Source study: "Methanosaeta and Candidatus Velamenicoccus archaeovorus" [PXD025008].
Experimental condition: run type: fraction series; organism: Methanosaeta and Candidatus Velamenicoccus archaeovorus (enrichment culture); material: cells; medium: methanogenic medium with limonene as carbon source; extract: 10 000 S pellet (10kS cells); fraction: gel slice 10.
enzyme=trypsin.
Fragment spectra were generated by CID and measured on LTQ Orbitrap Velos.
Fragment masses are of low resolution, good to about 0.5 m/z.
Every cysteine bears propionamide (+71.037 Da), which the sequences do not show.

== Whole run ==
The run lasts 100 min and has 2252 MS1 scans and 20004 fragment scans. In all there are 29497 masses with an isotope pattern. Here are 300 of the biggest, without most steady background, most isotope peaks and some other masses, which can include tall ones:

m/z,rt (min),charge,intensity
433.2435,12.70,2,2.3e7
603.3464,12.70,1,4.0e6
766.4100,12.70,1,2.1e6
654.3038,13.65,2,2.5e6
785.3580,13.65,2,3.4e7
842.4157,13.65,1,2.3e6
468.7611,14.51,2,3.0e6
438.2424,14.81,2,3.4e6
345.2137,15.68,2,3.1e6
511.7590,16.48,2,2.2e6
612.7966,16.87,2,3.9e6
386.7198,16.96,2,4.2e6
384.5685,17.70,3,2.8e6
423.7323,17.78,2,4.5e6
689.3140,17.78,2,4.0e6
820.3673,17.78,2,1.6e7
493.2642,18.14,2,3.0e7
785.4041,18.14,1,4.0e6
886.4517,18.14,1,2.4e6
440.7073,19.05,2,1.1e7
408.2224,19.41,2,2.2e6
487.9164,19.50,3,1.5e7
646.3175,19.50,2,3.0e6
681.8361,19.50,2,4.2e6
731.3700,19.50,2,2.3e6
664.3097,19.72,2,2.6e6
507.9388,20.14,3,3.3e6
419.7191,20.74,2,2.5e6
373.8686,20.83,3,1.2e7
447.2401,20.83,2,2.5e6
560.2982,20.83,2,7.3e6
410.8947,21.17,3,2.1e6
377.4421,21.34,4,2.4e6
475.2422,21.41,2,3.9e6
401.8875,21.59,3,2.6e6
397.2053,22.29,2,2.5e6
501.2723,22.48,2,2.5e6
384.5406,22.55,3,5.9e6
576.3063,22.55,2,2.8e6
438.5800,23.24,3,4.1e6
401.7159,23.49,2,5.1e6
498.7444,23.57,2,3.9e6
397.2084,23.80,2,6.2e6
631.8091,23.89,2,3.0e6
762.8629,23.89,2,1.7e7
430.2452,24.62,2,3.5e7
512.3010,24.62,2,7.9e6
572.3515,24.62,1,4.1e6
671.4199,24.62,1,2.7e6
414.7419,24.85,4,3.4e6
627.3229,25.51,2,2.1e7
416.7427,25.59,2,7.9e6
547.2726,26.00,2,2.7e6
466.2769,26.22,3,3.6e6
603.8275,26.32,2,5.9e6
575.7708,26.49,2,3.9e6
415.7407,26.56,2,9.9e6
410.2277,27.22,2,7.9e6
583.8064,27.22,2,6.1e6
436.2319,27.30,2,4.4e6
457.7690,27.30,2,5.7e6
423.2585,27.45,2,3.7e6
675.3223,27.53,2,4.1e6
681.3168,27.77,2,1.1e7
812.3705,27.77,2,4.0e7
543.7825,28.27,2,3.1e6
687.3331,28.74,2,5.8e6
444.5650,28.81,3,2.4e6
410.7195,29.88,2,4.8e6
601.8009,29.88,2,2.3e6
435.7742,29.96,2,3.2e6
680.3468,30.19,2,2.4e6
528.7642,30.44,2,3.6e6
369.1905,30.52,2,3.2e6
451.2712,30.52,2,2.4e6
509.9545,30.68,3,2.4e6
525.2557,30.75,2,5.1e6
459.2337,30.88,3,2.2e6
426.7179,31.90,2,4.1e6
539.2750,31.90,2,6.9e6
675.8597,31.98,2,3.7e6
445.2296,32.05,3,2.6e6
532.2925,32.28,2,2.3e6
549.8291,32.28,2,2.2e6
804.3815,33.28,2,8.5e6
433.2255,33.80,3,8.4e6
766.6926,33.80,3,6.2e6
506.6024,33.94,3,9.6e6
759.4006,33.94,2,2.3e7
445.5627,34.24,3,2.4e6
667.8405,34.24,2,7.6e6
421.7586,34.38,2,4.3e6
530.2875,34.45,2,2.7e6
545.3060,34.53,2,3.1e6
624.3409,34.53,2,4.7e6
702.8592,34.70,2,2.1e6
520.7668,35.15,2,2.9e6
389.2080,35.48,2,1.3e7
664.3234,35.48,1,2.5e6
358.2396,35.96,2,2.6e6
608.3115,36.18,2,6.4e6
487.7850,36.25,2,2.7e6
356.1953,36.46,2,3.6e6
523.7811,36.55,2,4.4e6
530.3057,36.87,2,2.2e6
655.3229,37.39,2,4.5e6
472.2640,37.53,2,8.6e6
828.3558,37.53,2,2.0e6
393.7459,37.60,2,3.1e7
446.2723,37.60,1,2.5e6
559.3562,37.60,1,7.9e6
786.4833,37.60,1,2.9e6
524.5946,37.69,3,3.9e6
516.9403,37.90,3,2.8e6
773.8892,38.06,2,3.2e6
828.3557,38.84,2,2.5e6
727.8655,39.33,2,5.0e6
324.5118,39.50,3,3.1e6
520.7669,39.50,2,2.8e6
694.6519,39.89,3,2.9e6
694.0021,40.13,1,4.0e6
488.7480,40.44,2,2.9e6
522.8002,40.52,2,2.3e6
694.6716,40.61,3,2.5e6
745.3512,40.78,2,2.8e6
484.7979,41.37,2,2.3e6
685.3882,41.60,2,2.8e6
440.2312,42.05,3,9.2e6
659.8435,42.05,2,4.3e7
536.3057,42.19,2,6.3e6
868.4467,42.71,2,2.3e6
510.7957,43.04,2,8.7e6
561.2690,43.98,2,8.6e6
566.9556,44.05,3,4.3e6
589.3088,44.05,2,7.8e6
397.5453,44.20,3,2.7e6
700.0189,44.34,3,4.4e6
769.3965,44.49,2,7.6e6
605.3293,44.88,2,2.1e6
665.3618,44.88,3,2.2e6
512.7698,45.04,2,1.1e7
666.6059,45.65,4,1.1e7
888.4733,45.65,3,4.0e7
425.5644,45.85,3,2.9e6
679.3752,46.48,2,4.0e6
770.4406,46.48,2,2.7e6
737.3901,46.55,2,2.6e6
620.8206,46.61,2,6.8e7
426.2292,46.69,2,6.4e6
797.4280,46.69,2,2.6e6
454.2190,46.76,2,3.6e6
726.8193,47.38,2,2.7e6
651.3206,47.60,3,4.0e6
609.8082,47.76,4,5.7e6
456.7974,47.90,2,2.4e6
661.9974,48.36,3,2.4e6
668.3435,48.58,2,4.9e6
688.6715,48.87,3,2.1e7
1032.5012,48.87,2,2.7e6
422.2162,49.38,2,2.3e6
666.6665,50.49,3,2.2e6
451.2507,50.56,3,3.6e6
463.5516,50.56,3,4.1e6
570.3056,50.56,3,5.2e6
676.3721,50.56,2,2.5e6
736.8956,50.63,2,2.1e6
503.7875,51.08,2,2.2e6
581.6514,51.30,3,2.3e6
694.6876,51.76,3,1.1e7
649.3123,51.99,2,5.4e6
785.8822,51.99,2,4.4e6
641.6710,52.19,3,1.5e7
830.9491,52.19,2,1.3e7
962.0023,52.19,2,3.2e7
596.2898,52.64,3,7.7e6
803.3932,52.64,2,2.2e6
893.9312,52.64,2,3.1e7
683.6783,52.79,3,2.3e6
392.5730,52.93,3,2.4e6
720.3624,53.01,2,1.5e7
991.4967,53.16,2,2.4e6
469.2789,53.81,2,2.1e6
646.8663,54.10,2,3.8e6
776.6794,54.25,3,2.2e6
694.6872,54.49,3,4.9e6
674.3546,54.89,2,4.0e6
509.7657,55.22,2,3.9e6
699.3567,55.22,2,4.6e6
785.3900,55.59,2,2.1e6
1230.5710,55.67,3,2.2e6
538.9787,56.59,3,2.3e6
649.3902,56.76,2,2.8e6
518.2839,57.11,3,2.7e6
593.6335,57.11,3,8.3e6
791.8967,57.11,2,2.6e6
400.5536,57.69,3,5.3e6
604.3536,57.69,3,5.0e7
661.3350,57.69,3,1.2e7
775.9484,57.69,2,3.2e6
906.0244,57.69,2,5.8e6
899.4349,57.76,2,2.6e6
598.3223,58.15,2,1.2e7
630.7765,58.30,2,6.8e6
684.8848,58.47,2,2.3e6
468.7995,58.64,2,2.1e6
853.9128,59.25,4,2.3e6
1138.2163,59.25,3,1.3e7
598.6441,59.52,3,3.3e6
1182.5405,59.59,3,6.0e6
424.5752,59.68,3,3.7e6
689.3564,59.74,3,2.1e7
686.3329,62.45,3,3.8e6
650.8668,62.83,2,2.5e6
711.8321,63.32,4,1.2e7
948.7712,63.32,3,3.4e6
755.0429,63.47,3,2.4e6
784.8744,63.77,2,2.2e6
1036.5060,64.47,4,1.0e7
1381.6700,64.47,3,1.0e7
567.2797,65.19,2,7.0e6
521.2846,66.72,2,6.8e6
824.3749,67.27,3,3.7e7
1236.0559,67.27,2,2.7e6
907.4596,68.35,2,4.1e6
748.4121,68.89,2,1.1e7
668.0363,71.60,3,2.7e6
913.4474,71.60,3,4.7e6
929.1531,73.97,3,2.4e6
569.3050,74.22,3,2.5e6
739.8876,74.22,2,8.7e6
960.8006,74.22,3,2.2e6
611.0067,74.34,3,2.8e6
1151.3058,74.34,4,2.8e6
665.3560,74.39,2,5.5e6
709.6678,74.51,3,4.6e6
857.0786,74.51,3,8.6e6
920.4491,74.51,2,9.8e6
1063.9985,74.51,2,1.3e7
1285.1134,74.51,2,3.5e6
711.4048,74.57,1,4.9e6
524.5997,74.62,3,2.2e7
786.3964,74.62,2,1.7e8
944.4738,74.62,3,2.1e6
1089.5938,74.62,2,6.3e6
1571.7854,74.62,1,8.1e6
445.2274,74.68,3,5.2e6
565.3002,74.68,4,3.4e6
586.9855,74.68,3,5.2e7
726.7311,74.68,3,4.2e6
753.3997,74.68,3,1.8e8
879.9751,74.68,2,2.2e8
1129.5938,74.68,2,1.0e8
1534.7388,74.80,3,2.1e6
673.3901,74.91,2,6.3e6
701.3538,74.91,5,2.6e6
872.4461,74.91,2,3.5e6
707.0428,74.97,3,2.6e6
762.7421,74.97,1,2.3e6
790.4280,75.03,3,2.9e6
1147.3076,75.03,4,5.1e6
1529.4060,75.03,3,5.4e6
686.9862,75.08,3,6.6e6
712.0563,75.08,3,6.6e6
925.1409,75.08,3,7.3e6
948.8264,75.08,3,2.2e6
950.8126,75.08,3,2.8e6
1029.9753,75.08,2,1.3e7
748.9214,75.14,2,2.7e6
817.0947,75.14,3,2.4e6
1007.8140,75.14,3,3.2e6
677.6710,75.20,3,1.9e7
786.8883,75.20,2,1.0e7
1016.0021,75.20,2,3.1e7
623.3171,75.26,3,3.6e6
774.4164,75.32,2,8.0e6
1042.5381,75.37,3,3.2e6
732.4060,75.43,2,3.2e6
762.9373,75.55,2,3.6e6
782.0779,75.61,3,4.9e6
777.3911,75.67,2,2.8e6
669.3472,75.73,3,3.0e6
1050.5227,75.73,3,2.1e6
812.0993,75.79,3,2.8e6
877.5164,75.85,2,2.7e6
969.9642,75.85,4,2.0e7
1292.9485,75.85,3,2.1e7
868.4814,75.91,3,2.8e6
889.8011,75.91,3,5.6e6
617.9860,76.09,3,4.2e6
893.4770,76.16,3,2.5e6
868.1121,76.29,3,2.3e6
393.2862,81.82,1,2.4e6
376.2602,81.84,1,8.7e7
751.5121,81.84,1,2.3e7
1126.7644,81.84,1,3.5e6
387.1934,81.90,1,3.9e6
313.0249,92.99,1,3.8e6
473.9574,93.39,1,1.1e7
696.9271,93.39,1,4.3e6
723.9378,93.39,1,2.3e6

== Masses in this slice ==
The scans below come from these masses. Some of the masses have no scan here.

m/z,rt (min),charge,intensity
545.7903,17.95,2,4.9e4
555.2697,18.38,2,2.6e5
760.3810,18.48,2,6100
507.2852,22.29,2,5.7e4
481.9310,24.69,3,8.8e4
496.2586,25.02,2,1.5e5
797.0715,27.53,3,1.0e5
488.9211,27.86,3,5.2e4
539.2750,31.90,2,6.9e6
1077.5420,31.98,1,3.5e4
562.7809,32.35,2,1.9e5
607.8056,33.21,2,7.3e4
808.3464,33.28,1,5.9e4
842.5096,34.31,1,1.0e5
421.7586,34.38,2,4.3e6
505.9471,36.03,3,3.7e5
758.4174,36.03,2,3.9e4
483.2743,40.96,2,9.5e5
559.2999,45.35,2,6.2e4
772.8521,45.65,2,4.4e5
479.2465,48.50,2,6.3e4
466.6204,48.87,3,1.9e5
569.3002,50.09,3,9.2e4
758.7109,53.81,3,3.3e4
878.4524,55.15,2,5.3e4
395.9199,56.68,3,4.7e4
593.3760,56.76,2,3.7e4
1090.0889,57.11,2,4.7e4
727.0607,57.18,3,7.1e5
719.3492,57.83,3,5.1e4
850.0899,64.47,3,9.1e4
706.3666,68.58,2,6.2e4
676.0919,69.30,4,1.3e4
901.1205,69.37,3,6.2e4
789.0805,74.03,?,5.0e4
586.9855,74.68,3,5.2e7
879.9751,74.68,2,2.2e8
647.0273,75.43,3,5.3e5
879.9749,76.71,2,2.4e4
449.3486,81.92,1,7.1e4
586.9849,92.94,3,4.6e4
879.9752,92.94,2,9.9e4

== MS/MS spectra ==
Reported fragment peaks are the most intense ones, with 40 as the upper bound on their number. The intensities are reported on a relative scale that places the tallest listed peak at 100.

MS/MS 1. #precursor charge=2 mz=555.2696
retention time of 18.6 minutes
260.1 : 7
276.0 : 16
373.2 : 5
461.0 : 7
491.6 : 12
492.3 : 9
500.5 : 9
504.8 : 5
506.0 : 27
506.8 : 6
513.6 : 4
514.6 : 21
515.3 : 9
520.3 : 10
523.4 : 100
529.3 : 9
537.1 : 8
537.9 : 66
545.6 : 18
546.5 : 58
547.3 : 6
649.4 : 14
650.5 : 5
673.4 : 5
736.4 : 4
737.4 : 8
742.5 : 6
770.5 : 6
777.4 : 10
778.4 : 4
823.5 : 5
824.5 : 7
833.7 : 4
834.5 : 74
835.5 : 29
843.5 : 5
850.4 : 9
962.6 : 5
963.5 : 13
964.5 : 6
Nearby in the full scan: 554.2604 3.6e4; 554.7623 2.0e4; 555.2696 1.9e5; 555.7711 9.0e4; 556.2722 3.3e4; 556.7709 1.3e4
Peptide: M[+15.9949]QGQEM[+15.9949]ILK
Estimated confidence: 99%
Fragment annotation: 260.1 y2, 276.0 b2, 373.2 y3, 520.3 y4, 546.5 precursor-H2O 2+, 649.4 y5, 650.5 y5 iso1, 737.4 b6, 777.4 y6, 778.4 y6 iso1, 834.5 y7, 835.5 y7 iso1, 850.4 b7, 962.6 y8, 963.5 b8, 964.5 b8 iso1

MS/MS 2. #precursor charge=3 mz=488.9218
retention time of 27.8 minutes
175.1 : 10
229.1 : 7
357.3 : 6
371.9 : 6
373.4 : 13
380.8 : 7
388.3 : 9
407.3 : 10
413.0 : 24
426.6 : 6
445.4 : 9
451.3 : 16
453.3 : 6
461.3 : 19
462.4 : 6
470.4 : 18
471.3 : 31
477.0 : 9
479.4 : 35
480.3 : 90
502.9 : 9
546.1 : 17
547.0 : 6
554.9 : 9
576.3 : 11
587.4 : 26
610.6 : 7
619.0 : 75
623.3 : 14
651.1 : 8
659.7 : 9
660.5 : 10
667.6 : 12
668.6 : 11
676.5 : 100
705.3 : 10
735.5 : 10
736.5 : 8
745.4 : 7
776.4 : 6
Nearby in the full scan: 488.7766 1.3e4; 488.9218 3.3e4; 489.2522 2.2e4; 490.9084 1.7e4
Peptide: IDKQKFEDWQK
Estimated confidence: 99%
Fragment annotation: 229.1 b2, 357.3 b3, 371.9 b6-H2O 2+, 380.8 b6 2+, 413.0 y9 3+, 445.4 b7 2+, 451.3 y10 3+, 461.3 y3, 462.4 y3 iso1, 502.9 b8 2+, 554.9 y8 2+, 576.3 y4, 619.0 y9 2+, 659.7 b10 2+, 676.5 y10 2+, 705.3 y5

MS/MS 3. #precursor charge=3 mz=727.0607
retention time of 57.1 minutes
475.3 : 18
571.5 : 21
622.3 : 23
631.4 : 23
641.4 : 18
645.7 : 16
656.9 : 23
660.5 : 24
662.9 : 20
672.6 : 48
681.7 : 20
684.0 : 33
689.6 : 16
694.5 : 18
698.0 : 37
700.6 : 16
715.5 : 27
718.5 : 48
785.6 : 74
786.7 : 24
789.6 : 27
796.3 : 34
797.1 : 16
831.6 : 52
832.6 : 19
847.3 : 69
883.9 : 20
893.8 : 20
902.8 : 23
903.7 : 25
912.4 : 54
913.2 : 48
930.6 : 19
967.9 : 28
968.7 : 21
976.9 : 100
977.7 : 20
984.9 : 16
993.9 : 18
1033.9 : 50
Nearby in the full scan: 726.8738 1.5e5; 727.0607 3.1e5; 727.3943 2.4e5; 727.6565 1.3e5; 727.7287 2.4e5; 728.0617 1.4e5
Peptide: INQMTTEYKDGILTITIPK
Estimated confidence: 99%
Fragment annotation: 571.5 y5, 641.4 b11 2+, 672.6 y6, 681.7 y12 2+, 698.0 b12 2+, 785.6 y7, 786.7 y7 iso1, 847.3 y15 2+, 912.4 b16 2+ or y16 2+, 976.9 y17 2+, 1033.9 y18 2+

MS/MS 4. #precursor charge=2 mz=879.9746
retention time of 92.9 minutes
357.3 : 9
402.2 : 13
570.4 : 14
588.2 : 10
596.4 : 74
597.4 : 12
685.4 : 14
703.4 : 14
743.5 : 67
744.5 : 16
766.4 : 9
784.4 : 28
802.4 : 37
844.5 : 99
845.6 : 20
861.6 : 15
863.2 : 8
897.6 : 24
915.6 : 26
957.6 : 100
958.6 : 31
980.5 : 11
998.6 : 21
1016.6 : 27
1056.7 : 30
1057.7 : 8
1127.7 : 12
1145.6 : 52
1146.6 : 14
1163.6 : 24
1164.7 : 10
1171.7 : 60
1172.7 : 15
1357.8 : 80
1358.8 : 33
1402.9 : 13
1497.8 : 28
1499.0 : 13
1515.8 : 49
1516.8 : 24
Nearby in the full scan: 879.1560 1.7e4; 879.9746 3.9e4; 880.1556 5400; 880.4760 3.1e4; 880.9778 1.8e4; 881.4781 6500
Peptide: TGSGVWDVLTFPAAIPK
Estimated confidence: 99%
Fragment annotation: 357.3 y3, 402.2 b5, 570.4 b6-H2O, 588.2 b6, 596.4 y6, 597.4 y6 iso1, 685.4 b7-H2O, 703.4 b7, 743.5 y7, 744.5 y7 iso1, 784.4 b8-H2O, 802.4 b8, 844.5 y8, 845.6 y8 iso1, 897.6 b9-H2O, 915.6 b9, 957.6 y9, 958.6 y9 iso1, 998.6 b10-H2O, 1016.6 b10, 1056.7 y10, 1057.7 y10 iso1, 1145.6 b11-H2O, 1146.6 b11-H2O iso1, 1163.6 b11, 1164.7 b11 iso1, 1171.7 y11, 1172.7 y11 iso1, 1357.8 y12, 1358.8 y12 iso1, 1497.8 b15-H2O, 1499.0 b15-H2O iso1, 1515.8 b15, 1516.8 b15 iso1

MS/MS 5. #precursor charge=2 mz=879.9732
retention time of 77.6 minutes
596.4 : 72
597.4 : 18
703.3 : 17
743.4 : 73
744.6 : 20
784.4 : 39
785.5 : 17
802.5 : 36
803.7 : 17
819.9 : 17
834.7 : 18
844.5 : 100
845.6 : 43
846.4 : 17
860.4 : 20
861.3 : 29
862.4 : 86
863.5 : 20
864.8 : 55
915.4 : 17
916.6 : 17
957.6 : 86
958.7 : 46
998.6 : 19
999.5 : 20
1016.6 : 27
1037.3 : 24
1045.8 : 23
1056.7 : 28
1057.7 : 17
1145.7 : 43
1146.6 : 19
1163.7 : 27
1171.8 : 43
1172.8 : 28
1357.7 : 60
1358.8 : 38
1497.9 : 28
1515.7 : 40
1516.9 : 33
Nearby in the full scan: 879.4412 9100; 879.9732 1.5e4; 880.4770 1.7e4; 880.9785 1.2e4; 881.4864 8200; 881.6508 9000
Same precursor as scan 4, but 15 min earlier. Recurring here: scan 4's b15, y6, y7, y8, y9, y10, y11 and y12.
Peptide: TGSGVWDVLTFPAAIPK
Estimated confidence: 99%
Fragment annotation: 596.4 y6, 597.4 y6 iso1, 703.3 b7, 743.4 y7, 744.6 y7 iso1, 784.4 b8-H2O, 785.5 b8-H2O iso1, 802.5 b8, 844.5 y8, 845.6 y8 iso1, 915.4 b9, 957.6 y9, 958.7 y9 iso1, 998.6 b10-H2O, 1016.6 b10, 1056.7 y10, 1057.7 y10 iso1, 1163.7 b11, 1171.8 y11, 1172.8 y11 iso1, 1357.7 y12, 1358.8 y12 iso1, 1497.9 b15-H2O, 1515.7 b15, 1516.9 b15 iso1

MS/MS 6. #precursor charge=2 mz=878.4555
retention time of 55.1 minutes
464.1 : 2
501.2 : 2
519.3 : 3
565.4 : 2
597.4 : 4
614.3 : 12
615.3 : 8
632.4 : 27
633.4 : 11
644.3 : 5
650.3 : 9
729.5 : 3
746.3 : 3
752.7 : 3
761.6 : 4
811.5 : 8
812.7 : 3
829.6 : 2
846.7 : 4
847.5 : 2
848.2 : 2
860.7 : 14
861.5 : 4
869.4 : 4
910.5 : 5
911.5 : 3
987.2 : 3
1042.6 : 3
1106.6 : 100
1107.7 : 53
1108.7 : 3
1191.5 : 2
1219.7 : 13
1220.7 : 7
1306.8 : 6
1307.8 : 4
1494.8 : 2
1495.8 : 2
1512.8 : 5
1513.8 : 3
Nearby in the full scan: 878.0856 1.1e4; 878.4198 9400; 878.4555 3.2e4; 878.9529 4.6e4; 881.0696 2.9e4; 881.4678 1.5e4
Peptide: SFNTSLPVVM[+15.9949]VTGYPK
Estimated confidence: 99%
Fragment annotation: 519.3 b5-H2O, 565.4 y5, 632.4 b6-H2O, 650.3 b6, 729.5 b7-H2O, 761.6 y14 2+, 811.5 y7, 812.7 y7 iso1, 829.6 b8-NH3, 910.5 y8, 911.5 y8 iso1, 1106.6 y10, 1107.7 y10 iso1, 1219.7 y11, 1220.7 y11 iso1, 1306.8 y12, 1307.8 y12 iso1, 1494.8 b14-H2O, 1495.8 b14-NH3, 1512.8 b14, 1513.8 b14 iso1

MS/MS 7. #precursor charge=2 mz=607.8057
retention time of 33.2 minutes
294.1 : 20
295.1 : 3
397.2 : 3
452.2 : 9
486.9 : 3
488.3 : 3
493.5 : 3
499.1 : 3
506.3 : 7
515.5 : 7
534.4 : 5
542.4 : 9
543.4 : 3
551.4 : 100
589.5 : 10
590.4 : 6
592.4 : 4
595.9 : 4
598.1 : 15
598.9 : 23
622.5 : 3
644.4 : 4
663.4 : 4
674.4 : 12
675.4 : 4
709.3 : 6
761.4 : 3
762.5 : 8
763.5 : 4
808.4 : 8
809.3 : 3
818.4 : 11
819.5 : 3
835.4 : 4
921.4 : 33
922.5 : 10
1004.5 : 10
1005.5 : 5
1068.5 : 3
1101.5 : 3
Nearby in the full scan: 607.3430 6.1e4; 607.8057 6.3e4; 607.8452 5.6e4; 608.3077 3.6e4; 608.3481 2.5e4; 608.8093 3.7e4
Peptide: IPGEGSPAPDFK
Estimated confidence: 99%
Fragment annotation: 294.1 y2, 397.2 b4, 488.3 y4-H2O, 506.3 y4, 542.4 y11-H2O 2+, 551.4 y11 2+, 598.9 precursor-H2O 2+, 674.4 y6, 675.4 y6 iso1, 709.3 b8, 761.4 y7, 818.4 y8, 819.5 y8 iso1, 921.4 b10, 922.5 b10 iso1, 1004.5 y10, 1005.5 y10 iso1, 1068.5 b11, 1101.5 y11

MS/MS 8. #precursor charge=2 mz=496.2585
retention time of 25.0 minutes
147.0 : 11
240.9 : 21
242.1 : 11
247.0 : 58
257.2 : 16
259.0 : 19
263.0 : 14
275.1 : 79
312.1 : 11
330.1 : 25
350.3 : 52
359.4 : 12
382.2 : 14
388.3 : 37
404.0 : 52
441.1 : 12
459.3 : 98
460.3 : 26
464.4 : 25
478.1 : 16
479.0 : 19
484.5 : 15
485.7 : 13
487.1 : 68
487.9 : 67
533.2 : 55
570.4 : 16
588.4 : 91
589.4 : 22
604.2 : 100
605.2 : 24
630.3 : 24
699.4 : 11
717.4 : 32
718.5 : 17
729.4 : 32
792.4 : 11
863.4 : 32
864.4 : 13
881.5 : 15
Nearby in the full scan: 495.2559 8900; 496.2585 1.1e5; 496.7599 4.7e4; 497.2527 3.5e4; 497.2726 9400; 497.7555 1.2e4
Peptide: [-17.0265]-QYEEAIKK
Estimated confidence: 99%
Fragment annotation: 147.0 y1, 247.0 a2, 257.2 y2-H2O, 275.1 b2, 359.4 y6 2+, 388.3 y3, 404.0 b3, 459.3 y4, 460.3 y4 iso1, 487.1 precursor-H2O 2+, 533.2 b4, 570.4 y5-H2O, 588.4 y5, 589.4 y5 iso1, 604.2 b5, 605.2 b5 iso1, 717.4 y6, 718.5 y6 iso1

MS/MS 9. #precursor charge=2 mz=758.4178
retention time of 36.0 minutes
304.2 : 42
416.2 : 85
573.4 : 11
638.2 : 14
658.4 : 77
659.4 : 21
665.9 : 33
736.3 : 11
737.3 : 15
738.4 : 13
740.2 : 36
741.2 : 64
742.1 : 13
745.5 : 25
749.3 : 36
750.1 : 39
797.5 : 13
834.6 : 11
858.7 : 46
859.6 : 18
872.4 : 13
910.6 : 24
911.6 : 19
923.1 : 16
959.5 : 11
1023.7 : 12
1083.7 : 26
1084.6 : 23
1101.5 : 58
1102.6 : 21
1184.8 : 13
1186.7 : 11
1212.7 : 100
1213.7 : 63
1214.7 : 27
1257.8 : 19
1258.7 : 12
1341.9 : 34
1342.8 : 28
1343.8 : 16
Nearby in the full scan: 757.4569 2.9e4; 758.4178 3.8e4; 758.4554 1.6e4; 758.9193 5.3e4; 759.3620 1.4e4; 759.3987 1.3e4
Peptide: LQAYLLRPGAEER
Estimated confidence: 90%
Fragment annotation: 304.2 y2, 416.2 y3-NH3, 638.2 y11 2+, 658.4 y6, 659.4 y6 iso1, 749.3 precursor-H2O 2+, 858.7 b7, 859.6 b7 iso1, 910.6 y8-NH3, 1023.7 y9-NH3, 1083.7 b10, 1184.8 a11, 1186.7 y10-NH3, 1212.7 b11, 1213.7 b11 iso1, 1257.8 y11-NH3, 1258.7 y11-NH3 iso1, 1341.9 b12, 1342.8 b12 iso1

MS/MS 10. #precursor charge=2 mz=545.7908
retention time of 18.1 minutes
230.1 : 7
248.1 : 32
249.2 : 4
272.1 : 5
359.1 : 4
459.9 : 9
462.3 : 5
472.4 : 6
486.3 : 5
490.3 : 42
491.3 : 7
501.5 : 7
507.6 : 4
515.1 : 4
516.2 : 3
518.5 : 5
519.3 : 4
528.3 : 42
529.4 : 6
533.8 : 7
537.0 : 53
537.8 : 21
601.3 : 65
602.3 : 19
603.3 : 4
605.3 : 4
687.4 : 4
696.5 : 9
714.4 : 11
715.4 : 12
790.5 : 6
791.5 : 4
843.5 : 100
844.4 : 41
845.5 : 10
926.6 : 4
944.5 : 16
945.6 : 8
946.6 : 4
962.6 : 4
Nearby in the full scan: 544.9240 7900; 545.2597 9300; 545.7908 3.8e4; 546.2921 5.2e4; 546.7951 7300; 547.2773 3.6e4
Peptide: RLSEDLETK
Estimated confidence: 99%
Fragment annotation: 230.1 y2-H2O, 248.1 y2, 472.4 y4-H2O, 486.3 b4, 490.3 y4, 491.3 y4 iso1, 537.0 precursor-H2O 2+, 601.3 b5, 602.3 b5 iso1, 605.3 y5, 714.4 b6, 843.5 b7, 844.4 b7 iso1, 926.6 b8-H2O, 944.5 b8, 945.6 b8 iso1

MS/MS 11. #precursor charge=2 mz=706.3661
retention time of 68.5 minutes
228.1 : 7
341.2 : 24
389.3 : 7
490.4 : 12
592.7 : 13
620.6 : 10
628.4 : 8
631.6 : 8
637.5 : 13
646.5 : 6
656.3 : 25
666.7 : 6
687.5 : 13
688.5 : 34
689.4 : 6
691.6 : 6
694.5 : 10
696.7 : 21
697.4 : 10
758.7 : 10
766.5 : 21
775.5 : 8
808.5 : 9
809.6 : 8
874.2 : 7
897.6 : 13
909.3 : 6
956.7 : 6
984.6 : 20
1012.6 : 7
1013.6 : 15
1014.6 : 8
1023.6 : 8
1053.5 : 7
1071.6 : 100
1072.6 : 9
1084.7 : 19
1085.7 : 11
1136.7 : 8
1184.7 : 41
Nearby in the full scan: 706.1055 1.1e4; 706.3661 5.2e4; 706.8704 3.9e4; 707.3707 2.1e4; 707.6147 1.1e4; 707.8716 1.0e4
Peptide: NLISSMEFTLTR
Estimated confidence: 99%
Fragment annotation: 228.1 b2, 341.2 b3, 389.3 y3, 490.4 y4, 628.4 b6-H2O, 637.5 y5, 646.5 b6, 766.5 y6, 775.5 b7, 897.6 y7, 984.6 y8, 1023.6 b9, 1053.5 y9-H2O, 1071.6 y9, 1072.6 y9 iso1, 1136.7 b10, 1184.7 y10

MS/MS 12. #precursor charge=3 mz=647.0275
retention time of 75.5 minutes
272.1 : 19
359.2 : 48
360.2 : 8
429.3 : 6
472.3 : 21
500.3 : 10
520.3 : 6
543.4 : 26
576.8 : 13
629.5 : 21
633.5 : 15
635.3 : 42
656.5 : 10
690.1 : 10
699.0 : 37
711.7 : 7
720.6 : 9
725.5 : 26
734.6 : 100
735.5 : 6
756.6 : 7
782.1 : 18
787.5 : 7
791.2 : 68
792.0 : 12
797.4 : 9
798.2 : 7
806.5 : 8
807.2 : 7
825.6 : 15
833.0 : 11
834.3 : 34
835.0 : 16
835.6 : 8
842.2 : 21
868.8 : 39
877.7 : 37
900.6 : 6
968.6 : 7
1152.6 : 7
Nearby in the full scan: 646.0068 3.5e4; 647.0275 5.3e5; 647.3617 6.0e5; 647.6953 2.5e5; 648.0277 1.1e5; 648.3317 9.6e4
Peptide: GQAATAPTDLIIMLALSPR
Estimated confidence: 99%
Fragment annotation: 272.1 y2 or y5 2+, 359.2 y3, 360.2 y3 iso1, 429.3 b5, 472.3 y4, 500.3 b6, 520.3 b11 2+, 543.4 y5, 576.8 b12 2+, 633.5 b13-H2O 2+, 656.5 y6, 690.1 b14-H2O 2+, 699.0 b14 2+, 720.6 y13 2+, 725.5 b15-H2O 2+, 734.6 b15 2+, 782.1 b16-H2O 2+, 787.5 y7, 791.2 b16 2+, 797.4 y15-H2O 2+, 806.5 y15 2+, 825.6 b17-H2O 2+, 833.0 y16-H2O 2+, 834.3 b17 2+, 842.2 y16 2+, 877.7 y17 2+, 900.6 y8, 1152.6 b12

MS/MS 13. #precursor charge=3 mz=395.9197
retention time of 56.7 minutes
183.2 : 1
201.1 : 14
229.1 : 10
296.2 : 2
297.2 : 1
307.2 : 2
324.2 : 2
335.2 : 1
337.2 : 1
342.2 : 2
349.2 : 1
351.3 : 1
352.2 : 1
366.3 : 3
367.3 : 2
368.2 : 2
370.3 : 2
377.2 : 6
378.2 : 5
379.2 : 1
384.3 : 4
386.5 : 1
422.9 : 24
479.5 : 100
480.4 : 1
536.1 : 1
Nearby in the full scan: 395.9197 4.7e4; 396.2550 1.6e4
Peptide: DLLLLTIEKK
Estimated confidence: 90%
Fragment annotation: 201.1 a2, 229.1 b2, 324.2 b3-H2O, 342.2 b3, 366.3 y6 2+, 422.9 y7 2+, 479.5 y8 2+

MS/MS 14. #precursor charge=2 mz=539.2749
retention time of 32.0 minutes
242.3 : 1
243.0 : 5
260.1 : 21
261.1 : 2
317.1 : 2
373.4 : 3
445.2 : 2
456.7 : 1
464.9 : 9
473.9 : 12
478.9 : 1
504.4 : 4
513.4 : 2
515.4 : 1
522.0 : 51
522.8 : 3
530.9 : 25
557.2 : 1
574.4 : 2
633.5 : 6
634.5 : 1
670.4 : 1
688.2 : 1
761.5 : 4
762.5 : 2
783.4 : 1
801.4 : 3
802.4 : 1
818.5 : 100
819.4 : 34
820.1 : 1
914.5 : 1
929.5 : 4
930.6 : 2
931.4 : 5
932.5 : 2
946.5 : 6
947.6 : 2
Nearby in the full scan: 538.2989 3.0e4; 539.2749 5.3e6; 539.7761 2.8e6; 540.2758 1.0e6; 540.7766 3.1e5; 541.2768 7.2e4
Peptide: MQGQEMILK
Estimated confidence: 99%
Fragment annotation: 243.0 b2-NH3, 260.1 b2, 373.4 y3, 445.2 b4, 464.9 y8-H2O 2+, 473.9 y8 2+, 504.4 y4, 633.5 y5, 634.5 y5 iso1, 761.5 y6, 762.5 y6 iso1, 818.5 y7, 819.4 y7 iso1, 929.5 y8-NH3, 930.6 y8-NH3 iso1, 931.4 b8, 932.5 b8 iso1, 946.5 y8, 947.6 y8 iso1

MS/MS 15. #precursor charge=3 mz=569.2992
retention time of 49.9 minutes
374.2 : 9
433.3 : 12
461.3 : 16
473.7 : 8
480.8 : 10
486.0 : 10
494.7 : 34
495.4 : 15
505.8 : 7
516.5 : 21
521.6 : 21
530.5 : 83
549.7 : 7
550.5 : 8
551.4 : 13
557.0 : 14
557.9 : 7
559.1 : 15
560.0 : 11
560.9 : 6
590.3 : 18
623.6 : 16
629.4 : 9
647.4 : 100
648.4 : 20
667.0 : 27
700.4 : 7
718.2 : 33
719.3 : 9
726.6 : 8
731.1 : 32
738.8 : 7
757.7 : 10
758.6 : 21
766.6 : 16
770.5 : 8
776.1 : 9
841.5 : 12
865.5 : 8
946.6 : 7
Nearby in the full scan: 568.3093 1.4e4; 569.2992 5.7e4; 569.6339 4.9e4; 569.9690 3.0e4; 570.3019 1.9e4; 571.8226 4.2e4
Peptide: TEKNLLAAFAGESQAR
Estimated confidence: 99%
Fragment annotation: 374.2 y3, 433.3 y8 2+, 461.3 y4, 486.0 b9-H2O 2+, 494.7 b9 2+, 530.5 b10 2+, 559.1 b11 2+, 590.3 y5, 623.6 b12 2+, 647.4 y6, 648.4 y6 iso1, 667.0 b13 2+, 700.4 y7-H2O, 718.2 y7, 719.3 y7 iso1, 731.1 b14 2+, 766.6 b15 2+, 770.5 b7, 841.5 b8, 865.5 y8

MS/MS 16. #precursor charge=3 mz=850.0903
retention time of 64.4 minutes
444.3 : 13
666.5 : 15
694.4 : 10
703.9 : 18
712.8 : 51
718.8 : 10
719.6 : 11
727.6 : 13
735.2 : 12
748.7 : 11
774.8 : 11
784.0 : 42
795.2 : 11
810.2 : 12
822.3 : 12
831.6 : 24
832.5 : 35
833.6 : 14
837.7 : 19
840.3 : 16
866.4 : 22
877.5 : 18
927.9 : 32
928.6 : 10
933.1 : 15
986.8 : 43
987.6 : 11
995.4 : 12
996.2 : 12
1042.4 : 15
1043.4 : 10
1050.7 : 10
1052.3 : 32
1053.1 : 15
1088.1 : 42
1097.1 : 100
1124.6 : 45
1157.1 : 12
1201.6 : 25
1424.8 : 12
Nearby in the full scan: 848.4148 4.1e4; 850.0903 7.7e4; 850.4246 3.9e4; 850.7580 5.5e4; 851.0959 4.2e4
Peptide: GGQIPQLTDTLPDTNMTVYDQIK
Estimated confidence: 90%
Fragment annotation: 666.5 y5, 694.4 b7, 703.9 y12-H2O 2+, 712.8 y12 2+, 719.6 b14 2+, 866.4 y7, 877.5 y15 2+, 927.9 y16 2+, 933.1 b18-H2O 2+, 1088.1 y19-H2O 2+, 1097.1 y19 2+, 1124.6 b11, 1201.6 b22 2+, 1424.8 y12

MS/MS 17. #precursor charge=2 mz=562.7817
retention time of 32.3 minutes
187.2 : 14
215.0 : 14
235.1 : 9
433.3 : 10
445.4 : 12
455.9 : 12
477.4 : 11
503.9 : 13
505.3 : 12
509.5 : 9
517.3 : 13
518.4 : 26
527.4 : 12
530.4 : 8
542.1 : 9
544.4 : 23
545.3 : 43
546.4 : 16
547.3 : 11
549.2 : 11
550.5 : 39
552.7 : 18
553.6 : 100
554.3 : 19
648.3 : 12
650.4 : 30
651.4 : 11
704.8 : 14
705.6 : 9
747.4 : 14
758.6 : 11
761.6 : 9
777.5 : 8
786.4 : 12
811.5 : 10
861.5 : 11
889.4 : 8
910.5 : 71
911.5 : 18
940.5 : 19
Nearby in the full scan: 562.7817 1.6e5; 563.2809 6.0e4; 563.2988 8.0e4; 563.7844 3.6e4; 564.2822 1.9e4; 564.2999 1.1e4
Peptide: no confident match

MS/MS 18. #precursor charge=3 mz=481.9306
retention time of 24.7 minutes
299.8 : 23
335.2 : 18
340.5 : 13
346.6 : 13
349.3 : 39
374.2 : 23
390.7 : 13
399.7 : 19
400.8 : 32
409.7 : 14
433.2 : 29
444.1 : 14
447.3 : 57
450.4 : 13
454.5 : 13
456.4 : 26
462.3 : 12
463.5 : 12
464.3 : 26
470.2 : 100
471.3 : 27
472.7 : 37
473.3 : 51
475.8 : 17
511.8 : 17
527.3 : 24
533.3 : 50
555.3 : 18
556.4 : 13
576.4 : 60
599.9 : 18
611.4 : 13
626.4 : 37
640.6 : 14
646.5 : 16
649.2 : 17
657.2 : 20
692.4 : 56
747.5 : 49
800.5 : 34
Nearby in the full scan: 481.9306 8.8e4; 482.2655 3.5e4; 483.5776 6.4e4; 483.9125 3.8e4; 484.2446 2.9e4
Peptide: LREQVATLEEQK
Estimated confidence: 99%
Fragment annotation: 349.3 b6 2+, 374.2 y6 2+, 399.7 b7 2+, 409.7 y7 2+, 447.3 b8-H2O 2+, 456.4 b8 2+, 511.8 b9-H2O 2+, 527.3 b4, 533.3 y4, 576.4 b10-H2O 2+, 626.4 b5, 646.5 y5, 747.5 y6

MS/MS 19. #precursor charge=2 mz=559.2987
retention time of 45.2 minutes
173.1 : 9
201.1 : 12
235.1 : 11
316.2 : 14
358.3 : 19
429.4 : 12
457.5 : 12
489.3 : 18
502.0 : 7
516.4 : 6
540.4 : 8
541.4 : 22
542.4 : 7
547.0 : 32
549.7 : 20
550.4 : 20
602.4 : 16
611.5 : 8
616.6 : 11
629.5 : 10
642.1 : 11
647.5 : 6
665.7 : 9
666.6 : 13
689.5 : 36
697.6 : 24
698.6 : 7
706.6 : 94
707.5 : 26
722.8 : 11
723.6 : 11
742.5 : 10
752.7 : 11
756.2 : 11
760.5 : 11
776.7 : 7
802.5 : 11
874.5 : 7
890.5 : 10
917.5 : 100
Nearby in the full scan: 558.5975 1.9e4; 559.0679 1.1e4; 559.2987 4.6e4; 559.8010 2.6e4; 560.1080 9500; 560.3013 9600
Peptide: TVDLSLMNPK
Estimated confidence: 99%
Fragment annotation: 201.1 b2, 316.2 b3, 358.3 y3, 429.4 b4, 489.3 y4, 516.4 b5, 550.4 precursor-H2O 2+, 602.4 y5, 611.5 b6-H2O, 629.5 b6, 689.5 y6, 742.5 b7-H2O, 760.5 b7, 802.5 y7, 874.5 b8, 917.5 y8

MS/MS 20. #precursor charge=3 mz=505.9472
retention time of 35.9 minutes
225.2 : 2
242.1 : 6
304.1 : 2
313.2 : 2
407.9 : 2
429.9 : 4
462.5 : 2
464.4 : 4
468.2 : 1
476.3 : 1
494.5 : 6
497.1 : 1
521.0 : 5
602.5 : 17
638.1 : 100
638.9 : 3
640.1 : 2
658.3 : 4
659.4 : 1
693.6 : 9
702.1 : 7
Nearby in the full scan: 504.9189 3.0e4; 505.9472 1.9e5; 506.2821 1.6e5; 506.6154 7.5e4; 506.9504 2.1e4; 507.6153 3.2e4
The same neutral mass as scan 9, in a different charge state and at about the same time. The peaks in common include that scan's y2, y6 and y11 2+.
Peptide: LQAYLLRPGAEER
Estimated confidence: 99%
Fragment annotation: 225.2 b2-NH3, 242.1 b2, 304.1 y2, 313.2 b3, 429.9 b7 2+, 464.4 y8 2+, 521.0 y9 2+, 602.5 y10 2+, 638.1 y11 2+, 658.3 y6, 659.4 y6 iso1, 693.6 y12-NH3 2+, 702.1 y12 2+

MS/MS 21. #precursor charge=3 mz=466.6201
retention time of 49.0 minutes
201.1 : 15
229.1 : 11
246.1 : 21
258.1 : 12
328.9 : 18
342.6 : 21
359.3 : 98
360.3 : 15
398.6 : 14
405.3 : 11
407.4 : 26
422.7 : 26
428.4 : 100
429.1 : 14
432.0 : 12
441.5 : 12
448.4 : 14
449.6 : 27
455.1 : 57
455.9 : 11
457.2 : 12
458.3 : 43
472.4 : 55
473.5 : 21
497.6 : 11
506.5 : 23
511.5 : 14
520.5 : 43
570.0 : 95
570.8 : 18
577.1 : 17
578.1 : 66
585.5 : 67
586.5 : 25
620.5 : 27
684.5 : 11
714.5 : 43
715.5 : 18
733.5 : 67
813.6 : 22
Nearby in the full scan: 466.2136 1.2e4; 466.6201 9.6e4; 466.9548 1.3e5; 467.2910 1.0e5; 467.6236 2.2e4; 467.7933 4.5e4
Peptide: DKNKVVELLLAR
Estimated confidence: 99%
Fragment annotation: 229.1 b6 3+ or y2-NH3, 246.1 y2, 359.3 y3, 360.3 y3 iso1, 407.4 b7 2+ or y7 2+, 428.4 y11 3+, 472.4 y4, 473.5 y4 iso1, 511.5 b9-H2O 2+, 520.5 b9 2+, 577.1 b10 2+, 578.1 y10 2+, 585.5 y5, 586.5 y5 iso1, 684.5 b6, 714.5 y6, 715.5 y6 iso1, 813.6 y7 or b7

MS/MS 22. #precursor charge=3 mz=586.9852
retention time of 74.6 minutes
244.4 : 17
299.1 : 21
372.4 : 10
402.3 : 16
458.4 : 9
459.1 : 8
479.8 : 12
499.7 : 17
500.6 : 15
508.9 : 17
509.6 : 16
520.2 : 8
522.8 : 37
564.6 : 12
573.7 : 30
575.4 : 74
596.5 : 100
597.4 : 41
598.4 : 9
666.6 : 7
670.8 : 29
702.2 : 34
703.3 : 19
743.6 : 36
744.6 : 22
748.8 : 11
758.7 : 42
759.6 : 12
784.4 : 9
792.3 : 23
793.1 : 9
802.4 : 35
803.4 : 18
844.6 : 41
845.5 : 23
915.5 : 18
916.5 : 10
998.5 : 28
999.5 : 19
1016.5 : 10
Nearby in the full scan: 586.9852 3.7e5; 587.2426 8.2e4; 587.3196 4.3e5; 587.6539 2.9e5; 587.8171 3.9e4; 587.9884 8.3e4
Same neutral mass as scan 4, in a different charge state, but 18 min earlier. The peaks in common include that scan's b5, b8, b9, b10, y6, y7 and y8.
Peptide: TGSGVWDVLTFPAAIPK
Estimated confidence: 99%
Fragment annotation: 244.4 y2, 372.4 y7 2+, 402.3 b5, 458.4 b9 2+, 508.9 b10 2+, 520.2 y10-H2O 2+, 596.5 y6, 597.4 y6 iso1, 666.6 b13 2+, 702.2 b14 2+, 743.6 y7, 744.6 y7 iso1, 758.7 b15 2+, 784.4 b8-H2O, 802.4 b8, 803.4 b8 iso1, 844.6 y8, 845.5 y8 iso1, 915.5 b9, 916.5 b9 iso1, 998.5 b10-H2O, 999.5 b10-H2O iso1, 1016.5 b10

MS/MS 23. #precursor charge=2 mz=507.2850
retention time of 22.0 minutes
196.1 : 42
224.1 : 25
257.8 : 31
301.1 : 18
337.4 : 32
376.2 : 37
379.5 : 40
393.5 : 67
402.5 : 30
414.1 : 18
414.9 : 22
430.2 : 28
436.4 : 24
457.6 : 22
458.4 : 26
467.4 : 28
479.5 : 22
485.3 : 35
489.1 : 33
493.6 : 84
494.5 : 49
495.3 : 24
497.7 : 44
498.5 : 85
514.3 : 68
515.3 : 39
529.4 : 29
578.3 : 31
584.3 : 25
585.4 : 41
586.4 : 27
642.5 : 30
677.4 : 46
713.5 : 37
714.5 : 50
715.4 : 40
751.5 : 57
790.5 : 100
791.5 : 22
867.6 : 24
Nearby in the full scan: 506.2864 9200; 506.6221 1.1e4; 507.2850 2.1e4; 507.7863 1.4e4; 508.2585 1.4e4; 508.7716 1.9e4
Peptide: SAAAAIVEPGK
Estimated confidence: 99%
Fragment annotation: 301.1 y3 or b4, 430.2 y4, 485.3 b6, 498.5 precursor-H2O 2+, 529.4 y5, 584.3 b7, 642.5 y6, 713.5 y7, 867.6 b10

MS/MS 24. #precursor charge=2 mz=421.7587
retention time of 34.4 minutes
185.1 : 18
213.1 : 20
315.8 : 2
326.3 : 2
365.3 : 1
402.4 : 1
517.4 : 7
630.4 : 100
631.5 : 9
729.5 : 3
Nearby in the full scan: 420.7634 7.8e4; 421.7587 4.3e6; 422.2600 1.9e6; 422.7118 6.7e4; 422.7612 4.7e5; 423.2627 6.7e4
Peptide: IVLDNIR
Estimated confidence: 99%
Fragment annotation: 185.1 a2, 213.1 b2, 315.8 y5 2+, 326.3 b3, 402.4 y3, 517.4 y4, 630.4 y5, 631.5 y5 iso1, 729.5 y6

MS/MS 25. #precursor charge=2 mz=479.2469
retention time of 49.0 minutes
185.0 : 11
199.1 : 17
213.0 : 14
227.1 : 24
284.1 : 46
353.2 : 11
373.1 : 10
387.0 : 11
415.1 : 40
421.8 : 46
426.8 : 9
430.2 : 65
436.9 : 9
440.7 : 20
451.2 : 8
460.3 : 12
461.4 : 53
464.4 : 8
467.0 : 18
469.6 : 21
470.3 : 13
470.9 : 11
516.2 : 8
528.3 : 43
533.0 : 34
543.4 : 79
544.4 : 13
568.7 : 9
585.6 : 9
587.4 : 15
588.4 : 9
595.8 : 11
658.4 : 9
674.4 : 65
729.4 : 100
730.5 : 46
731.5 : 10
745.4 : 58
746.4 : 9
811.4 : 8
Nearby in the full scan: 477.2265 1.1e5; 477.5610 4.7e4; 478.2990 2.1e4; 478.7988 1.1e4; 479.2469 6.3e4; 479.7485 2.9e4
Peptide: DPAMIPWK
Estimated confidence: 99%
Fragment annotation: 185.0 a2, 213.0 b2, 284.1 b3, 373.1 y6 2+, 415.1 b4, 421.8 y7 2+, 430.2 y3, 470.3 precursor-H2O 2+, 528.3 b5, 543.4 y4, 544.4 y4 iso1, 674.4 y5, 745.4 y6, 746.4 y6 iso1, 811.4 b7

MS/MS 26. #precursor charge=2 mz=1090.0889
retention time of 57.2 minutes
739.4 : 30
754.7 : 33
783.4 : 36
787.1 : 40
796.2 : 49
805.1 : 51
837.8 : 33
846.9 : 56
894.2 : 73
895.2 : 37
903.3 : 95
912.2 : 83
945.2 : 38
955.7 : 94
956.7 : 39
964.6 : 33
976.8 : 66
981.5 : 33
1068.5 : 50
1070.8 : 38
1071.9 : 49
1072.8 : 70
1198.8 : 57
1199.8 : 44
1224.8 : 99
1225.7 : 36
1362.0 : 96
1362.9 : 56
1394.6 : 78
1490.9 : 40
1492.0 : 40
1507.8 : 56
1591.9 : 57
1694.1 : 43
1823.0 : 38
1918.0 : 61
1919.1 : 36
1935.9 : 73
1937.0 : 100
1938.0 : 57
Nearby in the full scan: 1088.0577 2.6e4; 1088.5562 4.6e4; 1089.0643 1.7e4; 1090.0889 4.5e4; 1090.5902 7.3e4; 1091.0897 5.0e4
Peptide: INQMTTEYKDGILTITIPK
Estimated confidence: 99%
Fragment annotation: 846.9 y15 2+, 955.7 y9, 956.7 y9 iso1, 976.8 y17 2+, 981.5 b8, 1070.8 y10, 1198.8 y11, 1199.8 y11 iso1, 1362.0 y12, 1362.9 y12 iso1, 1394.6 b12, 1490.9 y13, 1492.0 y13 iso1, 1507.8 b13, 1591.9 y14, 1823.0 b16, 1918.0 b17-H2O, 1919.1 b17-H2O iso1, 1935.9 b17, 1937.0 b17 iso1

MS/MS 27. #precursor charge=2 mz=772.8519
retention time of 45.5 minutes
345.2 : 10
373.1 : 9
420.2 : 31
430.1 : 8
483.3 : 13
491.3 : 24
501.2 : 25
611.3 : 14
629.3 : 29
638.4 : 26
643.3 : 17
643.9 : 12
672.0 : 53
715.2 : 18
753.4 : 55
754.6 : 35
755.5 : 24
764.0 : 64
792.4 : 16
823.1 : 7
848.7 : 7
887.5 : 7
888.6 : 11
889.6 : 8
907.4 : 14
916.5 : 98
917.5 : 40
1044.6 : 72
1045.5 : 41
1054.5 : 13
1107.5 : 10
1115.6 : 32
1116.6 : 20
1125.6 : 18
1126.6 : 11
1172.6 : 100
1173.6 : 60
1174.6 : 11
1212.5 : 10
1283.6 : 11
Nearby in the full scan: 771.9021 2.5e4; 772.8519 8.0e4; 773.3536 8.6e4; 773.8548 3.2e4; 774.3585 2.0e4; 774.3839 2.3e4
Peptide: DSGLGAQYDFASASR
Estimated confidence: 99%
Fragment annotation: 345.2 a4, 373.1 b4, 420.2 y4, 430.1 b5, 483.3 b6-H2O, 491.3 y5, 501.2 b6, 611.3 b7-H2O, 629.3 b7, 638.4 y6, 643.3 y12 2+, 672.0 y13 2+, 753.4 y7, 764.0 precursor-H2O 2+, 792.4 b8, 907.4 b9, 916.5 y8, 917.5 y8 iso1, 1044.6 y9, 1045.5 y9 iso1, 1054.5 b10, 1107.5 b11-H2O, 1115.6 y10, 1116.6 y10 iso1, 1125.6 b11, 1126.6 b11 iso1, 1172.6 y11, 1173.6 y11 iso1, 1212.5 b12, 1283.6 b13

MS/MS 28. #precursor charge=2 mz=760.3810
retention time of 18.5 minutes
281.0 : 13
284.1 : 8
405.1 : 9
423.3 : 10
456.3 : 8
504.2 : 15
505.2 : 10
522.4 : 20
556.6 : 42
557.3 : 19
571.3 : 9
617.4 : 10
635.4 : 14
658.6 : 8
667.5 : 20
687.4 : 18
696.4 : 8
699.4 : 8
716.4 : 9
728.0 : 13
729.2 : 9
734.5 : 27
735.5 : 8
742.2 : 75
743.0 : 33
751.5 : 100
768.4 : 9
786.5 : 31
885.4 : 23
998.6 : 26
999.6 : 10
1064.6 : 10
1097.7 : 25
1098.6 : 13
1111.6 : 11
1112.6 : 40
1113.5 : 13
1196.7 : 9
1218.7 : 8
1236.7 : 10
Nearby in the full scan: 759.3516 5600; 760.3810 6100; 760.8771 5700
Peptide: EGHVVLVSQN[+0.9840]GDHK
Estimated confidence: 98%
Fragment annotation: 284.1 y2, 423.3 b4, 456.3 y4, 522.4 b5, 571.3 y5, 617.4 b6-H2O, 635.4 b6, 658.6 y12-H2O 2+, 667.5 y12 2+, 699.4 y6, 716.4 b7-H2O, 734.5 b7, 735.5 b7 iso1, 751.5 precursor-H2O 2+, 768.4 y7-H2O, 786.5 y7, 885.4 y8, 998.6 y9, 999.6 y9 iso1, 1064.6 b10, 1097.7 y10, 1098.6 y10 iso1, 1196.7 y11, 1218.7 b12-H2O, 1236.7 b12

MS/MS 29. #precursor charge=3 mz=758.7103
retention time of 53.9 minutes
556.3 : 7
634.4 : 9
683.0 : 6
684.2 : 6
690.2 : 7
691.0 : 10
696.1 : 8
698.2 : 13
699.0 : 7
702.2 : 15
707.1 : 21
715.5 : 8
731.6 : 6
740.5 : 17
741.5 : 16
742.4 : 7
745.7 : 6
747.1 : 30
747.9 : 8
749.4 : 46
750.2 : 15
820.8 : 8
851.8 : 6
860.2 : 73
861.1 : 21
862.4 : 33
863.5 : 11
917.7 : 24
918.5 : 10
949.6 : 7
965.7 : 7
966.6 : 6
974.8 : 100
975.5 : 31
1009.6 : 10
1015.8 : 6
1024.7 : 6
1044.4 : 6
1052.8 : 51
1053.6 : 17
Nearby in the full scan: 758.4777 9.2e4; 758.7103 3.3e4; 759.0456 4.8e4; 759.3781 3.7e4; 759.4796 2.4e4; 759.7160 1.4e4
Peptide: GLGVNDPELKQNFLDEQMAR
Estimated confidence: 99%
Fragment annotation: 556.3 b6, 634.4 y5, 702.2 y18 3+, 707.1 b13 2+, 747.1 y12 2+, 749.4 y6, 750.2 y6 iso1, 860.2 y14 2+, 862.4 y7, 863.5 y7 iso1, 917.7 y15 2+, 949.6 b17 2+, 974.8 y16 2+, 1009.6 y8, 1052.8 y18 2+

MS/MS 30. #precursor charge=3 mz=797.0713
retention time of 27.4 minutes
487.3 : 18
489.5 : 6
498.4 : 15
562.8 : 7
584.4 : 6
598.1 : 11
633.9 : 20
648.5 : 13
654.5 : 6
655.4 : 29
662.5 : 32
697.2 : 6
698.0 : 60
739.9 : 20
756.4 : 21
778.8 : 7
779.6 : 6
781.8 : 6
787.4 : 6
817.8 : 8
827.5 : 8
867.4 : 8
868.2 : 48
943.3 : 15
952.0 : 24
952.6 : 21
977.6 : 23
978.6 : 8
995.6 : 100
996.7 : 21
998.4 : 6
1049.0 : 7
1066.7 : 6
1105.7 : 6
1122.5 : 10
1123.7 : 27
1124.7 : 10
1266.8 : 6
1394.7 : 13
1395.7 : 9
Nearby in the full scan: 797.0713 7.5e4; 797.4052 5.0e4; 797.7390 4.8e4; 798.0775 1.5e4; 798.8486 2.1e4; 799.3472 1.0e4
Peptide: AAEKPAEEGAVAAAGAPAATPAPDQK
Estimated confidence: 90%
Fragment annotation: 487.3 y4, 498.4 y10 2+, 598.1 y13 2+, 655.4 y6, 662.5 b15 2+, 698.0 b16 2+, 756.4 y7, 781.8 b18 2+, 817.8 b19 2+, 827.5 y8, 868.2 b20 2+, 952.0 b22 2+, 977.6 y10-H2O, 978.6 y10-H2O iso1, 995.6 y10, 996.7 y10 iso1, 1049.0 b24-H2O 2+, 1066.7 y11, 1105.7 y12-H2O, 1122.5 b25 2+, 1123.7 y12, 1266.8 b14, 1394.7 b16, 1395.7 b16 iso1

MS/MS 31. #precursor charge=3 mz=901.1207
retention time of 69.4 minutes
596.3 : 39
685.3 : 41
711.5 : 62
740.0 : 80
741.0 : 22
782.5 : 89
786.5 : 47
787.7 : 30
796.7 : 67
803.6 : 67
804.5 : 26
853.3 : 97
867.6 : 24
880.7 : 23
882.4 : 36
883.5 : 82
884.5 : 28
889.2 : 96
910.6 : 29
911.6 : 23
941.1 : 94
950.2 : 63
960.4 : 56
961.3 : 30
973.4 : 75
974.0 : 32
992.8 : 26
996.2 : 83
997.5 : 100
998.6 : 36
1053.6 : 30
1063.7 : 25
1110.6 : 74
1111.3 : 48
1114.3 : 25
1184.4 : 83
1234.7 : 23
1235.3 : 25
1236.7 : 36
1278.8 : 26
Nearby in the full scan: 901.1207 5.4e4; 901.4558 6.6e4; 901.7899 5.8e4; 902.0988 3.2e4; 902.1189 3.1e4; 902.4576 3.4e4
Peptide: LVYAENISQANQFILSGAADGGFTSK
Estimated confidence: 90%
Fragment annotation: 596.3 y6, 711.5 y7, 740.0 b13 2+, 782.5 y8, 796.7 b14 2+, 803.6 b7, 804.5 b7 iso1, 853.3 b15 2+ or y9, 910.6 y10, 950.2 y19 2+, 960.4 b18 2+, 996.2 b19 2+, 997.5 y11, 998.6 y11 iso1, 1053.6 b20 2+, 1063.7 y21 2+, 1110.6 y12, 1184.4 b23 2+, 1234.7 b24 2+

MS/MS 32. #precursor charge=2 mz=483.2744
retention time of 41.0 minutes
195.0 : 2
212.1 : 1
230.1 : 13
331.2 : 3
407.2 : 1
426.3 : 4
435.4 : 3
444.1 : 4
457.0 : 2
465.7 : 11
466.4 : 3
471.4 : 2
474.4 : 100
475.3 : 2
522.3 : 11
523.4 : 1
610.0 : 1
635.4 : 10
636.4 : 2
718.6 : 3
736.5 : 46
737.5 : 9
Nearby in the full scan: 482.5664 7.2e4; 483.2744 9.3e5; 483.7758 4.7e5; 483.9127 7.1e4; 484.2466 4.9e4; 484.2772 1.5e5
Peptide: TQTISFLR
Estimated confidence: 99%
Fragment annotation: 230.1 b2, 331.2 b3, 426.3 b4-H2O, 435.4 y3, 474.4 precursor-H2O 2+, 522.3 y4, 523.4 y4 iso1, 635.4 y5, 636.4 y5 iso1, 718.6 y6-H2O, 736.5 y6, 737.5 y6 iso1

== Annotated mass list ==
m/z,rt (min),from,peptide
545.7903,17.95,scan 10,RLSEDLETK
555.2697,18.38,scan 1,M[+15.9949]QGQEM[+15.9949]ILK
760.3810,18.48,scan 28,EGHVVLVSQN[+0.9840]GDHK
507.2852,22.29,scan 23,SAAAAIVEPGK
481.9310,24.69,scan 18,LREQVATLEEQK
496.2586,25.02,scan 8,[-17.0265]-QYEEAIKK
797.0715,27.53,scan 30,AAEKPAEEGAVAAAGAPAATPAPDQK
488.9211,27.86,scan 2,IDKQKFEDWQK
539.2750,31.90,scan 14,MQGQEMILK
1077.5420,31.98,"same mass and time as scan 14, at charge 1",MQGQEMILK
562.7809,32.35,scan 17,unknown
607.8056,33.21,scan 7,IPGEGSPAPDFK
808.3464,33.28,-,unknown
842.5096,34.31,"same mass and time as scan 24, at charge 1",IVLDNIR
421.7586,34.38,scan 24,IVLDNIR
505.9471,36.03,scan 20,LQAYLLRPGAEER
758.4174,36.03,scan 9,LQAYLLRPGAEER
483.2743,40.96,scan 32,TQTISFLR
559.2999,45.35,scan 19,TVDLSLMNPK
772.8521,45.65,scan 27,DSGLGAQYDFASASR
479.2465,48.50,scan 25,DPAMIPWK
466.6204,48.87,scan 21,DKNKVVELLLAR
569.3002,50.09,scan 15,TEKNLLAAFAGESQAR
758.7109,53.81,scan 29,GLGVNDPELKQNFLDEQMAR
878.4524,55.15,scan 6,SFNTSLPVVM[+15.9949]VTGYPK
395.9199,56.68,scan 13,DLLLLTIEKK
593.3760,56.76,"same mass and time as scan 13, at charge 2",DLLLLTIEKK
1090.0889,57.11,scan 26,INQMTTEYKDGILTITIPK
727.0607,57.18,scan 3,INQMTTEYKDGILTITIPK
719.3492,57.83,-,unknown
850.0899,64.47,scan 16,GGQIPQLTDTLPDTNMTVYDQIK
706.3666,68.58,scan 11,NLISSMEFTLTR
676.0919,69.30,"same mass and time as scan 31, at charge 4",LVYAENISQANQFILSGAADGGFTSK
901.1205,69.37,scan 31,LVYAENISQANQFILSGAADGGFTSK
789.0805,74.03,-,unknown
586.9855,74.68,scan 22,TGSGVWDVLTFPAAIPK
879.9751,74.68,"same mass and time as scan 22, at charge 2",TGSGVWDVLTFPAAIPK
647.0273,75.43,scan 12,GQAATAPTDLIIMLALSPR
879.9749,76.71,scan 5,TGSGVWDVLTFPAAIPK
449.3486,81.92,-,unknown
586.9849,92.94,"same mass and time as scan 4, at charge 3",TGSGVWDVLTFPAAIPK
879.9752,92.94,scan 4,TGSGVWDVLTFPAAIPK